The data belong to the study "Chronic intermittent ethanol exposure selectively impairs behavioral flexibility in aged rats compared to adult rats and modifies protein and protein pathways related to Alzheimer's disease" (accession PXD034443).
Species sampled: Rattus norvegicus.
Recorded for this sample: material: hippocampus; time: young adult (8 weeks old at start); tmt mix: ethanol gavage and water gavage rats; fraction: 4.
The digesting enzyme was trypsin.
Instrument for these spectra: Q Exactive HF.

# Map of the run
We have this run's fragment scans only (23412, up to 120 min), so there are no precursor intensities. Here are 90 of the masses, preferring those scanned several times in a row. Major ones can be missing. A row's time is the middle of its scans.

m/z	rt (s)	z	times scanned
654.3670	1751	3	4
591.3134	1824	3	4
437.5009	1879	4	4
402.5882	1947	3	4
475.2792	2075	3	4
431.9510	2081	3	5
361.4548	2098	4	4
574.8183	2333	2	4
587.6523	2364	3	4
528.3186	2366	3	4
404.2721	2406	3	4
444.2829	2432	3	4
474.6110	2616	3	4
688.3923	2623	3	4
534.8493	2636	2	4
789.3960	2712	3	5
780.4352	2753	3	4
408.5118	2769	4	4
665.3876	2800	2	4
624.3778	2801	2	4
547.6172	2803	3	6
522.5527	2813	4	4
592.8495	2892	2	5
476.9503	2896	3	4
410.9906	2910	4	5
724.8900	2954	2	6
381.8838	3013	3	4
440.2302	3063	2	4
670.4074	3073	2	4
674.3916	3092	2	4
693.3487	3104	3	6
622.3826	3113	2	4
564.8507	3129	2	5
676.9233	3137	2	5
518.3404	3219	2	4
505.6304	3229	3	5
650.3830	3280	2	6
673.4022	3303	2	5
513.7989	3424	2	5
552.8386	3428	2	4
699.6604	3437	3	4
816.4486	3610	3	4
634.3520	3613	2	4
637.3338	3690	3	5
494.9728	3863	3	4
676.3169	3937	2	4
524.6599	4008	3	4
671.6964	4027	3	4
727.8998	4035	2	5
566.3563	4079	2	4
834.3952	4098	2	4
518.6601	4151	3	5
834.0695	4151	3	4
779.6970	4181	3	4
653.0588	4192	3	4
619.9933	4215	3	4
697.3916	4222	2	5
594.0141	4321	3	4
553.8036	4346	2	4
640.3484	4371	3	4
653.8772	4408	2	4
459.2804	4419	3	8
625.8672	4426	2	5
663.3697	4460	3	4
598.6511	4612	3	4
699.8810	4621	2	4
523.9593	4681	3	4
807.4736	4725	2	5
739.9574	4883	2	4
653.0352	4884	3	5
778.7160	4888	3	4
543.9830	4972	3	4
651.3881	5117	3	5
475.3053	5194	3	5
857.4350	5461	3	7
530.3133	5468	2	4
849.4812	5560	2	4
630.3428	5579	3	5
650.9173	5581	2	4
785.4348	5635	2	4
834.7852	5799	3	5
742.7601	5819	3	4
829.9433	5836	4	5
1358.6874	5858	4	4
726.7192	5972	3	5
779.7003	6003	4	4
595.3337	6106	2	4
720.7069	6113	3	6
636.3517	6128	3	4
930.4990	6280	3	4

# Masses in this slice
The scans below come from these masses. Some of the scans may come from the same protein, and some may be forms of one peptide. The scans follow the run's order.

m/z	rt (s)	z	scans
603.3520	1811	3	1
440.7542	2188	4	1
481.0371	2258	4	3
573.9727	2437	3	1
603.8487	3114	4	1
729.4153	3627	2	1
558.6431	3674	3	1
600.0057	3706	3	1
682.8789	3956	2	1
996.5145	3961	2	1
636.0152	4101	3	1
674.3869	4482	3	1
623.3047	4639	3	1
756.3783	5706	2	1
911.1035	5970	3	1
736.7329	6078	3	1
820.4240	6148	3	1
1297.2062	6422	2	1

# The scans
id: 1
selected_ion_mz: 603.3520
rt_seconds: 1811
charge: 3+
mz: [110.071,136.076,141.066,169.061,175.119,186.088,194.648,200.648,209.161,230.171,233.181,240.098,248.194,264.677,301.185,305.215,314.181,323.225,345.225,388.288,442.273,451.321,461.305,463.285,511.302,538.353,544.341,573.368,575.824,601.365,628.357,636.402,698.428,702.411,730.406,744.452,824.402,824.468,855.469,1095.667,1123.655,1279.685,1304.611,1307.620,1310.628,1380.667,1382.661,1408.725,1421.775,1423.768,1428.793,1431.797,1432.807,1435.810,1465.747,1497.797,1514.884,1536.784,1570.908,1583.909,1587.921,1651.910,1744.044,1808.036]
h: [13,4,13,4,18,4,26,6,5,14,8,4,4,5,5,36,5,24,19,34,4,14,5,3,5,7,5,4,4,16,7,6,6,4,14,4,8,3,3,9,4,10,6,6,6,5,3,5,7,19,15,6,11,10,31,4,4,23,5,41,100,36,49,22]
What each peak is: 451.321 y1 | 538.353 y2 | 1123.655 b4 | 1095.667 a4 | 1808.036 precursor | 305.215 cleaved tag
Proposed sequence: (tmtpro)-K(tmtpro)EEQM(ox)SK(tmtpro)
ID confidence: 90%
From: Acyl-coenzyme A thioesterase THEM4 (Them4, Q566R0)

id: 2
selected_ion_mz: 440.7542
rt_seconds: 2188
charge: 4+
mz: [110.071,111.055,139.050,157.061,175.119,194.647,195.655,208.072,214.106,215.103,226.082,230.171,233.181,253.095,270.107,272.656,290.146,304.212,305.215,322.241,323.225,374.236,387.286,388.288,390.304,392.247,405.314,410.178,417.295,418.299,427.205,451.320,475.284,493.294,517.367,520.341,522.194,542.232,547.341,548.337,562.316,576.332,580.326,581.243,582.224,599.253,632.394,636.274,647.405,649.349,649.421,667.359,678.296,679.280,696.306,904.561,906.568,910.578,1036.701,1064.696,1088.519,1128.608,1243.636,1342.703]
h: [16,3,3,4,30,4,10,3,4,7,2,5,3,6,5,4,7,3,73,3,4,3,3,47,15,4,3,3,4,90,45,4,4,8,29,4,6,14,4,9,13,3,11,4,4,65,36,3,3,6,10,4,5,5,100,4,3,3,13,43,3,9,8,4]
What each peak is: 175.119 y1 | 290.146 y2 | 427.205 y3 | 214.106 y3++ | 542.232 y4 | 599.253 y5 | 696.306 y6 | 1128.608 y7 | 1243.636 y8 | 1342.703 y9 | 418.299 b1 | 517.367 b2 | 632.394 b3 | 1064.696 b4 | 410.178 y3-NH3 | 581.243 y5-H2O | 582.224 y5-NH3 | 678.296 y6-H2O | 679.280 y6-NH3 | 390.304 a1 | 1036.701 a4 | 215.103 int. VD | 253.095 int. DH | 270.107 int. PGD | 520.341 int. DK(tmtpro)-CO | 522.194 int. PGDHD | 548.337 int. DK(tmtpro) | 647.405 int. VDK(tmtpro) | 110.071 Imm-H | 305.215 cleaved tag
Proposed sequence: (tmtpro)-IVDK(tmtpro)PGDHDR
ID confidence: 99%
From: CCA tRNA nucleotidyltransferase 1, mitochondrial (Trnt1, Q4VBH2)

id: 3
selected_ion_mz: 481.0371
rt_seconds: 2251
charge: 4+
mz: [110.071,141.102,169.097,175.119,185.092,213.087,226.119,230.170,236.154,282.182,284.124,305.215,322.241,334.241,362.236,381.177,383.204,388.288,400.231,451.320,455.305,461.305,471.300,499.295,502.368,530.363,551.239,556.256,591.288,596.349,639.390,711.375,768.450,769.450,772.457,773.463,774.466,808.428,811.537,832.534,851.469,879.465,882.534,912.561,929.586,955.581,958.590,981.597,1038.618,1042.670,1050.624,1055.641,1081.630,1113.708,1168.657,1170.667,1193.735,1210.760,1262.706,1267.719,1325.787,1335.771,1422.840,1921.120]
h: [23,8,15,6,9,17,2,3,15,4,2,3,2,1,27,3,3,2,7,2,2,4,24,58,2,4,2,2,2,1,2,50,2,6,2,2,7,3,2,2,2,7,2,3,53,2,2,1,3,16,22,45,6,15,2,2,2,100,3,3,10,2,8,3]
What each peak is: 175.119 y1 | 400.231 y3 | 832.534 y4 | 929.586 y5 | 1042.670 y6 | 1113.708 y7 | 1210.760 y8 | 1325.787 y9 | 1422.840 y10 | 362.236 b1 | 499.295 b2 | 596.349 b3 | 711.375 b4 | 808.428 b5 | 879.465 b6 | 383.204 y3-NH3 | 912.561 y5-NH3 | 1193.735 y8-NH3 | 334.241 a1 | 471.300 a2 | 851.469 a6 | 1921.120 precursor | 141.102 int. PA-CO | 169.097 int. PA | 185.092 int. PD-CO | 213.087 int. PD | 226.119 int. PQ | 282.182 int. PAL | 284.124 int. DPA | 381.177 int. PDPA | 502.368 int. PK(tmtpro)-CO | 530.363 int. PK(tmtpro) | 811.537 int. PALPK(tmtpro) | 110.071 Imm-H | 305.215 cleaved tag
Proposed sequence: (tmtpro)-GHPDPALPK(tmtpro)PQR
ID confidence: 99%
From: Palmitoyl thioesterase CPT1C (Cpt1c, F1LN46)

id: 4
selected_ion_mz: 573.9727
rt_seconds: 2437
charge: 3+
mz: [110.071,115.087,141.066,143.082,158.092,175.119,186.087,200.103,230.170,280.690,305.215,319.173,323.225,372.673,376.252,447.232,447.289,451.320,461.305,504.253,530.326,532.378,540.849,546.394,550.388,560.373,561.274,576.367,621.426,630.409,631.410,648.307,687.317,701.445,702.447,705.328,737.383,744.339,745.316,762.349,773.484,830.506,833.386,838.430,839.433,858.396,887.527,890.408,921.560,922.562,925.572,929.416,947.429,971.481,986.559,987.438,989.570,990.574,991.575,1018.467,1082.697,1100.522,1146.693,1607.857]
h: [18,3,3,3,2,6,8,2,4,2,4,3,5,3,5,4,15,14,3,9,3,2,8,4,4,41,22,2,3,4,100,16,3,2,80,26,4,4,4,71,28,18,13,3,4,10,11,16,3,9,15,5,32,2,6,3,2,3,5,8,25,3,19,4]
What each peak is: 175.119 y1 | 319.173 y3 | 447.232 y5 | 504.253 y6 | 561.274 y7 | 648.307 y8 | 705.328 y9 | 762.349 y10 | 833.386 y11 | 890.408 y12 | 947.429 y13 | 1018.467 y14 | 376.252 b1 | 447.289 b2 | 560.373 b3 | 631.410 b4 | 702.447 b5 | 773.484 b6 | 830.506 b7 | 887.527 b8 | 158.092 y1-NH3 | 687.317 y9-H2O | 744.339 y10-H2O | 745.316 y10-NH3 | 372.673 y10-H2O++ | 929.416 y13-H2O | 532.378 a3 | 115.087 int. AA-CO | 143.082 int. AA | 186.087 int. AGG | 200.103 int. AAG | 305.215 cleaved tag
Proposed sequence: (tmtpro)-AALAAAGGAGGSGGGAGSR
ID confidence: 99%
From: Coiled-coil domain containing 85C (Ccdc85c, A0A8I5YBH3)

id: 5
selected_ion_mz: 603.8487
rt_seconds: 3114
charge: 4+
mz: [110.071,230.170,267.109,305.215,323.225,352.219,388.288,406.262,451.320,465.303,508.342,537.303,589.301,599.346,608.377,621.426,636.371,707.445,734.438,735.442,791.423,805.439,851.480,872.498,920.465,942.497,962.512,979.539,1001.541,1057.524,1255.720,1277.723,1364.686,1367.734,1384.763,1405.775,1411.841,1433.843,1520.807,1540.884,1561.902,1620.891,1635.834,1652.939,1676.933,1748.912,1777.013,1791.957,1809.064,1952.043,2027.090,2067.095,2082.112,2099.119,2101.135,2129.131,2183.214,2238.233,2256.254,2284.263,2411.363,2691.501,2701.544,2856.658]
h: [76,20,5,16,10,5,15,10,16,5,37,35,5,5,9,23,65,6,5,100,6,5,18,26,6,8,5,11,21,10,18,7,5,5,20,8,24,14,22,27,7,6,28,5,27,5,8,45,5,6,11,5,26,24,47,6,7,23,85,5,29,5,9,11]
What each peak is: 451.320 y1 | 508.342 y2 | 621.426 y3 | 851.480 y5 | 979.539 y6 | 1411.841 y7 | 1540.884 y8 | 1777.013 y10 | 406.262 b1 | 537.303 b2 | 636.371 b3 | 735.442 b4 | 872.498 b5 | 1001.541 b6 | 1433.843 b7 | 1561.902 b8 | 1676.933 b9 | 1791.957 b10 | 962.512 y6-NH3 | 608.377 a3 | 707.445 a4 | 599.346 precursor-H2O++++ | 267.109 int. HE | 791.423 int. K(tmtpro)QDD | 805.439 int. EK(tmtpro)QD | 110.071 Imm-H | 305.215 cleaved tag
Proposed sequence: (tmtpro)-TMVVHEK(tmtpro)QDDLGK(tmtpro)
ID confidence: 99%
From: Superoxide dismutase [Cu-Zn] (Sod1, P07632)

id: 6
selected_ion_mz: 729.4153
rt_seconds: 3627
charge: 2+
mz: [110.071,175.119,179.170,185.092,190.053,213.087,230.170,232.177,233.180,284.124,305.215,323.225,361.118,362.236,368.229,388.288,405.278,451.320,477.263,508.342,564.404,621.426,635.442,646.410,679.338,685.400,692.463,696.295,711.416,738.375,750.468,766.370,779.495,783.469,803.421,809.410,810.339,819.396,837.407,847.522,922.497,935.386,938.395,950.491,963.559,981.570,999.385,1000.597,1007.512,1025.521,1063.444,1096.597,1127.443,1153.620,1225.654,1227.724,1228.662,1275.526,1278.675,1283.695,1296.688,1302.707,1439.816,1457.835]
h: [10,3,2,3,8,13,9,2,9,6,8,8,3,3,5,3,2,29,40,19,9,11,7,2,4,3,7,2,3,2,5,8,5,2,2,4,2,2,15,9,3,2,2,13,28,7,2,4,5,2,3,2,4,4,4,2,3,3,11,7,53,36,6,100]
What each peak is: 451.320 y1 | 508.342 y2 | 621.426 y3 | 692.463 y4 | 779.495 y5 | 981.570 y6 | 1096.597 y7 | 362.236 b1 | 477.263 b2 | 679.338 b3 | 766.370 b4 | 837.407 b5 | 950.491 b6 | 1007.512 b7 | 963.559 y6-H2O | 819.396 b5-H2O | 738.375 a4 | 809.410 a5 | 922.497 a6 | 305.215 cleaved tag
Proposed sequence: (tmtpro)-GDW(ox)SALGK(tmtpro)
ID confidence: 90%
From: Gap junction alpha-1 protein (Gja1, P08050)

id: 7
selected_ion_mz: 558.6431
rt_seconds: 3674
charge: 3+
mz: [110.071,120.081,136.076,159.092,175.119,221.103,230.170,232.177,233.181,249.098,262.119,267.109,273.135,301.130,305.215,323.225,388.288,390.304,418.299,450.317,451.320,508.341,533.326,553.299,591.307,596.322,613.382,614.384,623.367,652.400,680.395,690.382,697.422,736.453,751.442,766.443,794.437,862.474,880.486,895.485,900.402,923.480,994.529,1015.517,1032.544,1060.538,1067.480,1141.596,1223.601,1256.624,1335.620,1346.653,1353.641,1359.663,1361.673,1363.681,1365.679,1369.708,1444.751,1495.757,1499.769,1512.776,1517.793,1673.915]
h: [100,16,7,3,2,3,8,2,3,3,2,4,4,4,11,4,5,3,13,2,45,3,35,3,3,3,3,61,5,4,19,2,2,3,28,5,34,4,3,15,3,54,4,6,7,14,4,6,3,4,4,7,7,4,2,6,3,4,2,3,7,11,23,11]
What each peak is: 451.320 y1 | 614.384 y2 | 751.442 y3 | 880.486 y4 | 994.529 y5 | 1141.596 y6 | 1256.624 y7 | 418.299 b1 | 533.326 b2 | 680.395 b3 | 794.437 b4 | 923.480 b5 | 1060.538 b6 | 1223.601 b7 | 862.474 y4-H2O | 390.304 a1 | 652.400 a3 | 766.443 a4 | 895.485 a5 | 1032.544 a6 | 1673.915 precursor | 249.098 int. EH-H2O | 262.119 int. FN | 267.109 int. EH | 273.135 int. HY-CO | 301.130 int. HY | 110.071 Imm-H | 120.081 Imm-F | 136.076 Imm-Y | 305.215 cleaved tag
Proposed sequence: (tmtpro)-LDFNEHYK(tmtpro)
ID confidence: 99%
From: Tubulin gamma complex component 3 (Tubgcp3, A0A8I6GLP6)

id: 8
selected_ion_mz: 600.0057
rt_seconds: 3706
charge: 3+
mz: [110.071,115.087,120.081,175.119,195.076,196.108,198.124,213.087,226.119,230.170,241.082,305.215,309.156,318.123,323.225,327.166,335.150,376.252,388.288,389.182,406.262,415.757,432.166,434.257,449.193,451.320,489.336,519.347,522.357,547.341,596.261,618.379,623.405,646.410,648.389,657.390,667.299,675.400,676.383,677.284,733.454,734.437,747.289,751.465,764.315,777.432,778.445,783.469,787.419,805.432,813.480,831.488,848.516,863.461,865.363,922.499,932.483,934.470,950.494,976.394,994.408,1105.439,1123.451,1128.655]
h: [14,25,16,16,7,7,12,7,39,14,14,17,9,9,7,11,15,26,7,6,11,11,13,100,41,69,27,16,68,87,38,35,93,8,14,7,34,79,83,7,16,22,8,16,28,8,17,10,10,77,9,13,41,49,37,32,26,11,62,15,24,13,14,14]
What each peak is: 451.320 y1 | 522.357 y2 | 623.405 y3 | 751.465 y4 | 848.516 y5 | 376.252 b1 | 489.336 b2 | 618.379 b3 | 675.400 b4 | 863.461 b6 | 950.494 b7 | 733.454 y4-H2O | 734.437 y4-NH3 | 831.488 y5-NH3 | 415.757 y5-H2O++ | 657.390 b4-H2O | 932.483 b7-H2O | 922.499 a7 | 309.156 int. PQT-H2O | 327.166 int. PQT | 305.215 cleaved tag
Proposed sequence: (tmtpro)-ALEGMGSPQTAK(tmtpro)
ID confidence: 99%
From: Clustered mitochondria protein homolog (Cluh, A0A0U1RRV5)

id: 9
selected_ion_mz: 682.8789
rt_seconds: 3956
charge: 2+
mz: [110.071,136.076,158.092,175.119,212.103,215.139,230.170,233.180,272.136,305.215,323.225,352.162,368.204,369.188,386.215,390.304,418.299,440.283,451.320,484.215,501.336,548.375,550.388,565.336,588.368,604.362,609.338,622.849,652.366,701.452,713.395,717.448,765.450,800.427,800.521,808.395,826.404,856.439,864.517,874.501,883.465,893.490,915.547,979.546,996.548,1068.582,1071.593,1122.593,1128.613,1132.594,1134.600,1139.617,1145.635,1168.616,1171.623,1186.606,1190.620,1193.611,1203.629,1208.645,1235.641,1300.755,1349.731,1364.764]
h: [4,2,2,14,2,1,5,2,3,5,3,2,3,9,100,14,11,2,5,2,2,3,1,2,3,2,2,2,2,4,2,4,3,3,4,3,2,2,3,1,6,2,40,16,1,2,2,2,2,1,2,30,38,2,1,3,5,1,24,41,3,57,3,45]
What each peak is: 175.119 y1 | 386.215 y3 | 713.395 y6 | 800.427 y7 | 418.299 b1 | 565.336 b2 | 652.366 b3 | 765.450 b4 | 864.517 b5 | 979.546 b6 | 158.092 y1-NH3 | 272.136 y2-NH3 | 368.204 y3-H2O | 369.188 y3-NH3 | 484.215 y4-NH3 | 883.465 y8-CH4SO | 501.336 b2-CH4SO | 588.368 b3-CH4SO | 701.452 b4-CH4SO | 800.521 b5-CH4SO | 915.547 b6-CH4SO | 390.304 a1 | 305.215 cleaved tag
Proposed sequence: (tmtpro)-IM(ox)SIVDPNR
ID confidence: 99%
From: Alpha-actinin-1 (Actn1, Q9Z1P2)

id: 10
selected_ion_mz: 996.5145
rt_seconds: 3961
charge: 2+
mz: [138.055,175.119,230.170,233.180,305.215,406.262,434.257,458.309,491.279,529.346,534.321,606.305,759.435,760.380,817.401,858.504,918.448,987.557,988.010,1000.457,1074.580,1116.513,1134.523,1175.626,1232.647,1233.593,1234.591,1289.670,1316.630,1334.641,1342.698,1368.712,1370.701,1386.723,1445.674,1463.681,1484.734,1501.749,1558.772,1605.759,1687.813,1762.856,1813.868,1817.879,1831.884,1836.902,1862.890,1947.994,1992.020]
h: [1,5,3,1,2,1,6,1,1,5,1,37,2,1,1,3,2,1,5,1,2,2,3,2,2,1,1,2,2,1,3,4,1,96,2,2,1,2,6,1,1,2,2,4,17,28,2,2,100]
What each peak is: 175.119 y1 | 458.309 y4 | 529.346 y5 | 759.435 y7 | 858.504 y8 | 1074.580 y10 | 1175.626 y11 | 1232.647 y12 | 1289.670 y13 | 1386.723 y14 | 1501.749 y15 | 1558.772 y16 | 434.257 b1 | 491.279 b2 | 606.305 b3 | 760.380 b5 | 817.401 b6 | 918.448 b7 | 1134.523 b9 | 1233.593 b10 | 1334.641 b11 | 1463.681 b12 | 1605.759 b14 | 1368.712 y14-H2O | 1484.734 y15-NH3 | 1116.513 b9-H2O | 1316.630 b11-H2O | 1445.674 b12-H2O | 406.262 a1 | 1992.020 precursor | 305.215 cleaved tag | 1234.591 b10 M+1
Proposed sequence: (tmtpro)-EGDPGGTSEVTEAALVR
ID confidence: 99%
From: Tubulin gamma complex component 3 (Tubgcp3, A0A8I6GLP6)

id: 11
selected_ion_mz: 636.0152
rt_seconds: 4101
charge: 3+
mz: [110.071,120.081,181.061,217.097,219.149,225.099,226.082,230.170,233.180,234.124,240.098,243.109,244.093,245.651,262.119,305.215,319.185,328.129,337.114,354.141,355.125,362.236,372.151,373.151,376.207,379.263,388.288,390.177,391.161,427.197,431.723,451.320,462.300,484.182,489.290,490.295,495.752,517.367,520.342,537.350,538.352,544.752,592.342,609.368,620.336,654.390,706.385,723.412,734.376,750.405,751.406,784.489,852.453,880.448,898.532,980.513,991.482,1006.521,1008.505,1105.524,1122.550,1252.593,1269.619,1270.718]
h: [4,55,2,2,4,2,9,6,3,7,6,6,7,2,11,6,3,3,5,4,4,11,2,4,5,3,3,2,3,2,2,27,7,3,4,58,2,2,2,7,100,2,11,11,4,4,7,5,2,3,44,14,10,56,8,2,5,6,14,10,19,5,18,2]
What each peak is: 451.320 y1 | 538.352 y2 | 784.489 y4 | 898.532 y5 | 362.236 b1 | 490.295 b2 | 751.406 b4 | 880.448 b5 | 1008.505 b6 | 1122.550 b7 | 1269.619 b8 | 520.342 y2-H2O | 620.336 b3-NH3 | 734.376 b4-NH3 | 991.482 b6-NH3 | 1105.524 b7-NH3 | 1252.593 b8-NH3 | 462.300 a2 | 609.368 a3 | 723.412 a4 | 852.453 a5 | 980.513 a6 | 226.082 int. NE-H2O | 234.124 int. FN-CO | 243.109 int. QN | 244.093 int. NE | 262.119 int. FN | 354.141 int. NEQ-H2O | 372.151 int. NEQ | 373.151 int. FNE-H2O | 390.177 int. QFN | 391.161 int. FNE | 120.081 Imm-F | 305.215 cleaved tag
Proposed sequence: (tmtpro)-GQFNEQNFVSK(tmtpro)
ID confidence: 99%
From: 3-oxoacyl-[acyl-carrier-protein] synthase, mitochondrial (Oxsm, G3V6R7)

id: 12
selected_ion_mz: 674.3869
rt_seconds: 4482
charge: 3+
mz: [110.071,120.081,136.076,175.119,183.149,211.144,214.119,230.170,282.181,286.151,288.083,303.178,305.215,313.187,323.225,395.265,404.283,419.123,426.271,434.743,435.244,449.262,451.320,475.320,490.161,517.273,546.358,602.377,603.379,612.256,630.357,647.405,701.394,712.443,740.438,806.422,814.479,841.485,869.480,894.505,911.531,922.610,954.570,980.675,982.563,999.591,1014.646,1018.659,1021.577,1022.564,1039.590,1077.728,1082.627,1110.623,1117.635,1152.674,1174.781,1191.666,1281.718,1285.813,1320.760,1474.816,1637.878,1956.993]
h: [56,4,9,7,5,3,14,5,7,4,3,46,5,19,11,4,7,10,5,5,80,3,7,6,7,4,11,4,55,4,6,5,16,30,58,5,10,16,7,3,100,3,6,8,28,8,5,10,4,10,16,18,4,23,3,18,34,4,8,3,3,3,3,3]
What each peak is: 175.119 y1 | 303.178 y2 | 517.273 y4 | 630.357 y5 | 701.394 y6 | 814.479 y7 | 911.531 y8 | 1039.590 y9 | 1152.674 y10 | 1281.718 y11 | 404.283 b1 | 475.320 b2 | 546.358 b3 | 603.379 b4 | 740.438 b5 | 869.480 b6 | 435.244 b6++ | 982.563 b7 | 1110.623 b8 | 1320.760 b10 | 286.151 y2-NH3 | 894.505 y8-NH3 | 1021.577 y9-H2O | 1022.564 y9-NH3 | 712.443 a5 | 841.485 a6 | 954.570 a7 | 1082.627 a8 | 183.149 int. PL-CO | 211.144 int. PL | 282.181 int. PLA | 395.265 int. PLAI | 110.071 Imm-H | 305.215 cleaved tag
Proposed sequence: (tmtpro)-VAAGHELQPLAIVDQR
ID confidence: 99%
From: Gap junction alpha-1 protein (Gja1, P08050)

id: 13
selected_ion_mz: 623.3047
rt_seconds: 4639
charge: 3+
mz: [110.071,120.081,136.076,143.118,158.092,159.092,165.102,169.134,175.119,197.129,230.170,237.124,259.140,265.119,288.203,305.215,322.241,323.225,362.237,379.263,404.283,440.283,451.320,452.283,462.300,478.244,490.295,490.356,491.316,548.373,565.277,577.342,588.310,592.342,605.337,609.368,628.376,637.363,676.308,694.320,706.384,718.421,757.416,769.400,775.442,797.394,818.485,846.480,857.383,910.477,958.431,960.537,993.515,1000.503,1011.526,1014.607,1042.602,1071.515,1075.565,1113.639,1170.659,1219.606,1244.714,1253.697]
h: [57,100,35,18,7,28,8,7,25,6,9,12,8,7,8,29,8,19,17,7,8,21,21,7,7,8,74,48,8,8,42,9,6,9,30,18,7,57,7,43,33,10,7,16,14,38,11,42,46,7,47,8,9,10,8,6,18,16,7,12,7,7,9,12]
What each peak is: 175.119 y1 | 478.244 y4 | 565.277 y5 | 694.320 y6 | 857.383 y7 | 958.431 y8 | 1071.515 y9 | 362.237 b1 | 490.295 b2 | 637.363 b3 | 797.394 b4 | 910.477 b5 | 1011.526 b6 | 158.092 y1-NH3 | 259.140 y2-NH3 | 676.308 y6-H2O | 993.515 b6-H2O | 462.300 a2 | 609.368 a3 | 769.400 a4 | 237.124 int. TY-CO | 265.119 int. TY | 120.081 Imm-F | 136.076 Imm-Y | 305.215 cleaved tag
Proposed sequence: (tmtpro)-GQFC(cam)LTYESAMTR
ID confidence: 99%
From: Palmitoyl thioesterase CPT1C (Cpt1c, F1LN46)

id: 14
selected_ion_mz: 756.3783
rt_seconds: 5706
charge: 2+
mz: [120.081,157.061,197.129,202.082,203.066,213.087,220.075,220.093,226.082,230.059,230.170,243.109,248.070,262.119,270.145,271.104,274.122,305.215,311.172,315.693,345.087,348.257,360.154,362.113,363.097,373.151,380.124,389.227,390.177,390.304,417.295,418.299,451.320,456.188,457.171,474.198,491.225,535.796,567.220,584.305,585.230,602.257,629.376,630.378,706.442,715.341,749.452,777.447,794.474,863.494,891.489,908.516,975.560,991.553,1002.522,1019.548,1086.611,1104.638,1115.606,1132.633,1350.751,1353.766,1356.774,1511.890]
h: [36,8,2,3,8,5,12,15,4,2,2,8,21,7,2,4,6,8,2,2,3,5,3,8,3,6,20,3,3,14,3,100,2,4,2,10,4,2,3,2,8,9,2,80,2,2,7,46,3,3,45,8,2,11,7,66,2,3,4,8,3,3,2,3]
What each peak is: 220.093 y2 | 380.124 y3 | 418.299 b1 | 630.378 b3 | 777.447 b4 | 891.489 b5 | 1019.548 b6 | 1132.633 b7 | 202.082 y2-H2O | 203.066 y2-NH3 | 362.113 y3-H2O | 363.097 y3-NH3 | 1002.522 b6-NH3 | 1115.606 b7-NH3 | 390.304 a1 | 749.452 a4 | 863.494 a5 | 991.553 a6 | 1104.638 a7 | 213.087 int. PD | 220.075 int. C(cam)S-CO | 230.059 int. C(cam)S-H2O | 243.109 int. NQ | 248.070 int. C(cam)S | 262.119 int. FN | 274.122 int. IC(cam) | 360.154 int. PDF | 390.177 int. FNQ | 474.198 int. PDFN | 602.257 int. PDFNQ | 715.341 int. PDFNQI | 120.081 Imm-F | 305.215 cleaved tag
Proposed sequence: (tmtpro)-LPDFNQIC(cam)SN
ID confidence: 99%
From: Mitochondrial-processing peptidase subunit beta (Pmpcb, Q03346)

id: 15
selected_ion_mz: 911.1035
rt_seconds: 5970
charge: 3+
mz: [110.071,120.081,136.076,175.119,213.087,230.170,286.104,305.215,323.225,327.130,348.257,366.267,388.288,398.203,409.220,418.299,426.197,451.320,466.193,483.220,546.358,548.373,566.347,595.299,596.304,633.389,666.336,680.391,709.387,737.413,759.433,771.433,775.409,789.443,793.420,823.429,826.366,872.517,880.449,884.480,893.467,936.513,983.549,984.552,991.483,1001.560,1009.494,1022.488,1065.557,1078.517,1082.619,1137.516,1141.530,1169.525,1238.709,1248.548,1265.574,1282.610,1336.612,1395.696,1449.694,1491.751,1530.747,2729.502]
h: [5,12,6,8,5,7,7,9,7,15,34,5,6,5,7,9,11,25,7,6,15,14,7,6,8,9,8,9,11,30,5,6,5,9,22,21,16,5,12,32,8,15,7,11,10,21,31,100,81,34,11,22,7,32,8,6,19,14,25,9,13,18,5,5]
What each peak is: 175.119 y1 | 409.220 y3 | 595.299 y4 | 666.336 y5 | 826.366 y6 | 1022.488 y8 | 1137.516 y9 | 1265.574 y10 | 1336.612 y11 | 1449.694 y12 | 418.299 b1 | 546.358 b2 | 633.389 b3 | 793.420 b4 | 880.449 b5 | 1009.494 b6 | 1169.525 b7 | 1282.610 b8 | 1395.696 b9 | 1248.548 y10-NH3 | 775.409 b4-H2O | 991.483 b6-H2O | 1141.530 a7 | 213.087 int. DP | 120.081 Imm-F | 305.215 cleaved tag
Proposed sequence: (tmtpro)-LQSC(cam)SEC(cam)ILAQDPVC(cam)AWSFR
ID confidence: 99%
From: Semaphorin-4F (Sema4f, Q9Z143)

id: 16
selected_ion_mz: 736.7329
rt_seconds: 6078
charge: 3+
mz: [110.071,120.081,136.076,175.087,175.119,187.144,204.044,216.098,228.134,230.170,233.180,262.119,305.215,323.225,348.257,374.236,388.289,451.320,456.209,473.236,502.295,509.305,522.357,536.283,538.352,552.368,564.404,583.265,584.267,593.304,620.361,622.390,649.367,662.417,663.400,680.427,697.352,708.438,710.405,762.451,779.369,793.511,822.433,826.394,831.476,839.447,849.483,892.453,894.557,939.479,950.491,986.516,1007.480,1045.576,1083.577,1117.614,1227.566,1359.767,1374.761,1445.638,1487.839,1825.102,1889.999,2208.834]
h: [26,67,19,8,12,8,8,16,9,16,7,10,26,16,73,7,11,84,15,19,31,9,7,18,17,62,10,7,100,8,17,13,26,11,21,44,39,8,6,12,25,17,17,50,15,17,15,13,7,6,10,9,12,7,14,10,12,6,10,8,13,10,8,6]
What each peak is: 451.320 y1 | 552.368 y2 | 680.427 y3 | 793.511 y4 | 894.557 y5 | 456.209 b1 | 584.267 b2 | 697.352 b3 | 826.394 b4 | 939.479 b5 | 662.417 y3-H2O | 663.400 y3-NH3 | 216.098 int. NT | 228.134 int. IN | 262.119 int. NF | 120.081 Imm-F | 305.215 cleaved tag
Proposed sequence: (tmtpro)-C(triox)QLEINFNTLQTK(tmtpro)
ID confidence: 90%
From: Alpha-actinin-1 (Actn1, Q9Z1P2) (or a close relative)

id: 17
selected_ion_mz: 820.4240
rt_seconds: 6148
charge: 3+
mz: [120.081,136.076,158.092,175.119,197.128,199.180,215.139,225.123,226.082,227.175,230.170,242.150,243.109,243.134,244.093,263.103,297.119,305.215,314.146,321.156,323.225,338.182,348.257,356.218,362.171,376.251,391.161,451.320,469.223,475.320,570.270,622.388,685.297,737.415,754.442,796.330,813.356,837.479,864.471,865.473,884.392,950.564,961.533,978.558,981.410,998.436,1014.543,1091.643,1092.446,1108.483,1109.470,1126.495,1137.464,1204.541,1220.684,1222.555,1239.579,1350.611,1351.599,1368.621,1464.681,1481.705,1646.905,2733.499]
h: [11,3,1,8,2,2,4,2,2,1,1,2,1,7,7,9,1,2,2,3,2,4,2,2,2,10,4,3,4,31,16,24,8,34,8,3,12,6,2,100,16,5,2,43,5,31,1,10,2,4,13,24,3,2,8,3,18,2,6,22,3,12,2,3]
What each peak is: 175.119 y1 | 338.182 y2 | 469.223 y3 | 570.270 y4 | 685.297 y5 | 813.356 y6 | 884.392 y7 | 998.436 y8 | 1126.495 y9 | 1239.579 y10 | 1368.621 y11 | 1481.705 y12 | 376.251 b1 | 475.320 b2 | 622.388 b3 | 737.415 b4 | 865.473 b5 | 978.558 b6 | 1091.643 b7 | 1220.684 b8 | 1646.905 b12 | 158.092 y1-NH3 | 321.156 y2-NH3 | 796.330 y6-NH3 | 981.410 y8-NH3 | 1108.483 y9-H2O | 1109.470 y9-NH3 | 1222.555 y10-NH3 | 1350.611 y11-H2O | 1351.599 y11-NH3 | 1464.681 y12-NH3 | 961.533 b6-NH3 | 348.257 a1 | 837.479 a5 | 950.564 a6 | 199.180 int. II-CO | 215.139 int. IE-CO | 225.123 int. IE-H2O | 227.175 int. II | 242.150 int. QI | 243.109 int. QN | 243.134 int. IE | 244.093 int. DQ | 263.103 int. FD | 314.146 int. QNA | 356.218 int. IIE | 362.171 int. VFD | 391.161 int. FDQ | 120.081 Imm-F | 136.076 Imm-Y | 305.215 cleaved tag
Proposed sequence: (tmtpro)-AVFDQIIELQNAQDTMYR
ID confidence: 99%
From: Tubulin gamma complex component 3 (Tubgcp3, A0A8I6GLP6)

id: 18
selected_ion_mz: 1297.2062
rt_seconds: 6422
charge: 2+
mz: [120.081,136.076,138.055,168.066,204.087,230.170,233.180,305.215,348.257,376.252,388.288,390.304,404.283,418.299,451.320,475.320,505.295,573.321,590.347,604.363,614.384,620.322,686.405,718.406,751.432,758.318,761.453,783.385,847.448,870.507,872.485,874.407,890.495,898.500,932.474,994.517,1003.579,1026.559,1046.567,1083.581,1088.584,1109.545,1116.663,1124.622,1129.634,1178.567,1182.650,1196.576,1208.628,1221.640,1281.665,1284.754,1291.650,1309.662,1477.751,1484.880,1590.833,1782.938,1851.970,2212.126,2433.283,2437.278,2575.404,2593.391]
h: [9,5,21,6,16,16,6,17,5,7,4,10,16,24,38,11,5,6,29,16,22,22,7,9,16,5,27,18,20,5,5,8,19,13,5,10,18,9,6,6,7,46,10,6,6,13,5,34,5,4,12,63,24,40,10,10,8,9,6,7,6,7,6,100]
What each peak is: 451.320 y1 | 614.384 y2 | 761.453 y3 | 890.495 y4 | 1003.579 y5 | 1116.663 y6 | 1284.754 y8 | 1484.880 y10 | 418.299 b1 | 475.320 b2 | 590.347 b3 | 718.406 b4 | 847.448 b5 | 994.517 b6 | 1109.545 b7 | 1196.576 b8 | 1309.662 b9 | 1477.751 b11 | 1590.833 b12 | 872.485 y4-H2O | 1178.567 b8-H2O | 1291.650 b9-H2O | 390.304 a1 | 1281.665 a9 | 2593.391 precursor | 120.081 Imm-F | 136.076 Imm-Y | 305.215 cleaved tag
Proposed sequence: (tmtpro)-IGDQEFDSLPALLEFYK(tmtpro)
ID confidence: 99%
From: Adapter molecule crk (Crk, Q63768)

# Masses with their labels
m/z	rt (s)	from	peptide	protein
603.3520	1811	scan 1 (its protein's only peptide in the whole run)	(tmtpro)-K(tmtpro)EEQM(ox)SK(tmtpro)	Them4 (rests on one peptide)
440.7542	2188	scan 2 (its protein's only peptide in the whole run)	(tmtpro)-IVDK(tmtpro)PGDHDR	Trnt1 (rests on one peptide)
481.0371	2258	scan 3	(tmtpro)-GHPDPALPK(tmtpro)PQR	Cpt1c
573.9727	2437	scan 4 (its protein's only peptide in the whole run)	(tmtpro)-AALAAAGGAGGSGGGAGSR	Ccdc85c (rests on one peptide)
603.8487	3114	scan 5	(tmtpro)-TMVVHEK(tmtpro)QDDLGK(tmtpro)	Sod1
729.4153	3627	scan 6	(tmtpro)-GDW(ox)SALGK(tmtpro)	Gja1
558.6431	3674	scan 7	(tmtpro)-LDFNEHYK(tmtpro)	Tubgcp3
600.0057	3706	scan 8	(tmtpro)-ALEGMGSPQTAK(tmtpro)	Cluh
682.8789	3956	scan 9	(tmtpro)-IM(ox)SIVDPNR	Actn1
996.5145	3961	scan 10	(tmtpro)-EGDPGGTSEVTEAALVR	Tubgcp3
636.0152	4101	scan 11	(tmtpro)-GQFNEQNFVSK(tmtpro)	Oxsm
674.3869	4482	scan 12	(tmtpro)-VAAGHELQPLAIVDQR	Gja1
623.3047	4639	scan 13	(tmtpro)-GQFC(cam)LTYESAMTR	Cpt1c
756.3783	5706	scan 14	(tmtpro)-LPDFNQIC(cam)SN	Pmpcb
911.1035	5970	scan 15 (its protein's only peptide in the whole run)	(tmtpro)-LQSC(cam)SEC(cam)ILAQDPVC(cam)AWSFR	Sema4f (rests on one peptide)
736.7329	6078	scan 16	(tmtpro)-C(triox)QLEINFNTLQTK(tmtpro)	Actn1 (or a close relative)
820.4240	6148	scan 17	(tmtpro)-AVFDQIIELQNAQDTMYR	Tubgcp3
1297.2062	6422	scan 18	(tmtpro)-IGDQEFDSLPALLEFYK(tmtpro)	Crk

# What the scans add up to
- Scans 3 and 13: 2 peptides of Palmitoyl thioesterase CPT1C (Cpt1c, F1LN46). These scans cover residues 502-513 and 579-591 of its 801 residues.
- Scans 6 and 12: 2 peptides of Gap junction alpha-1 protein (Gja1, P08050). These scans cover residues 2-9 and 347-362 of its 382 residues.
- Scans 7, 10 and 17: 3 peptides of Tubulin gamma complex component 3 (Tubgcp3, A0A8I6GLP6). These scans cover residues 264-280, 805-822 and 908-915 of its 935 residues.
- Scans 9 and 16: 2 peptides of Alpha-actinin-1 (Actn1, Q9Z1P2). These scans cover residues 332-344 and 795-803 of its 892 residues. 1 of the peptides could also come from a close relative.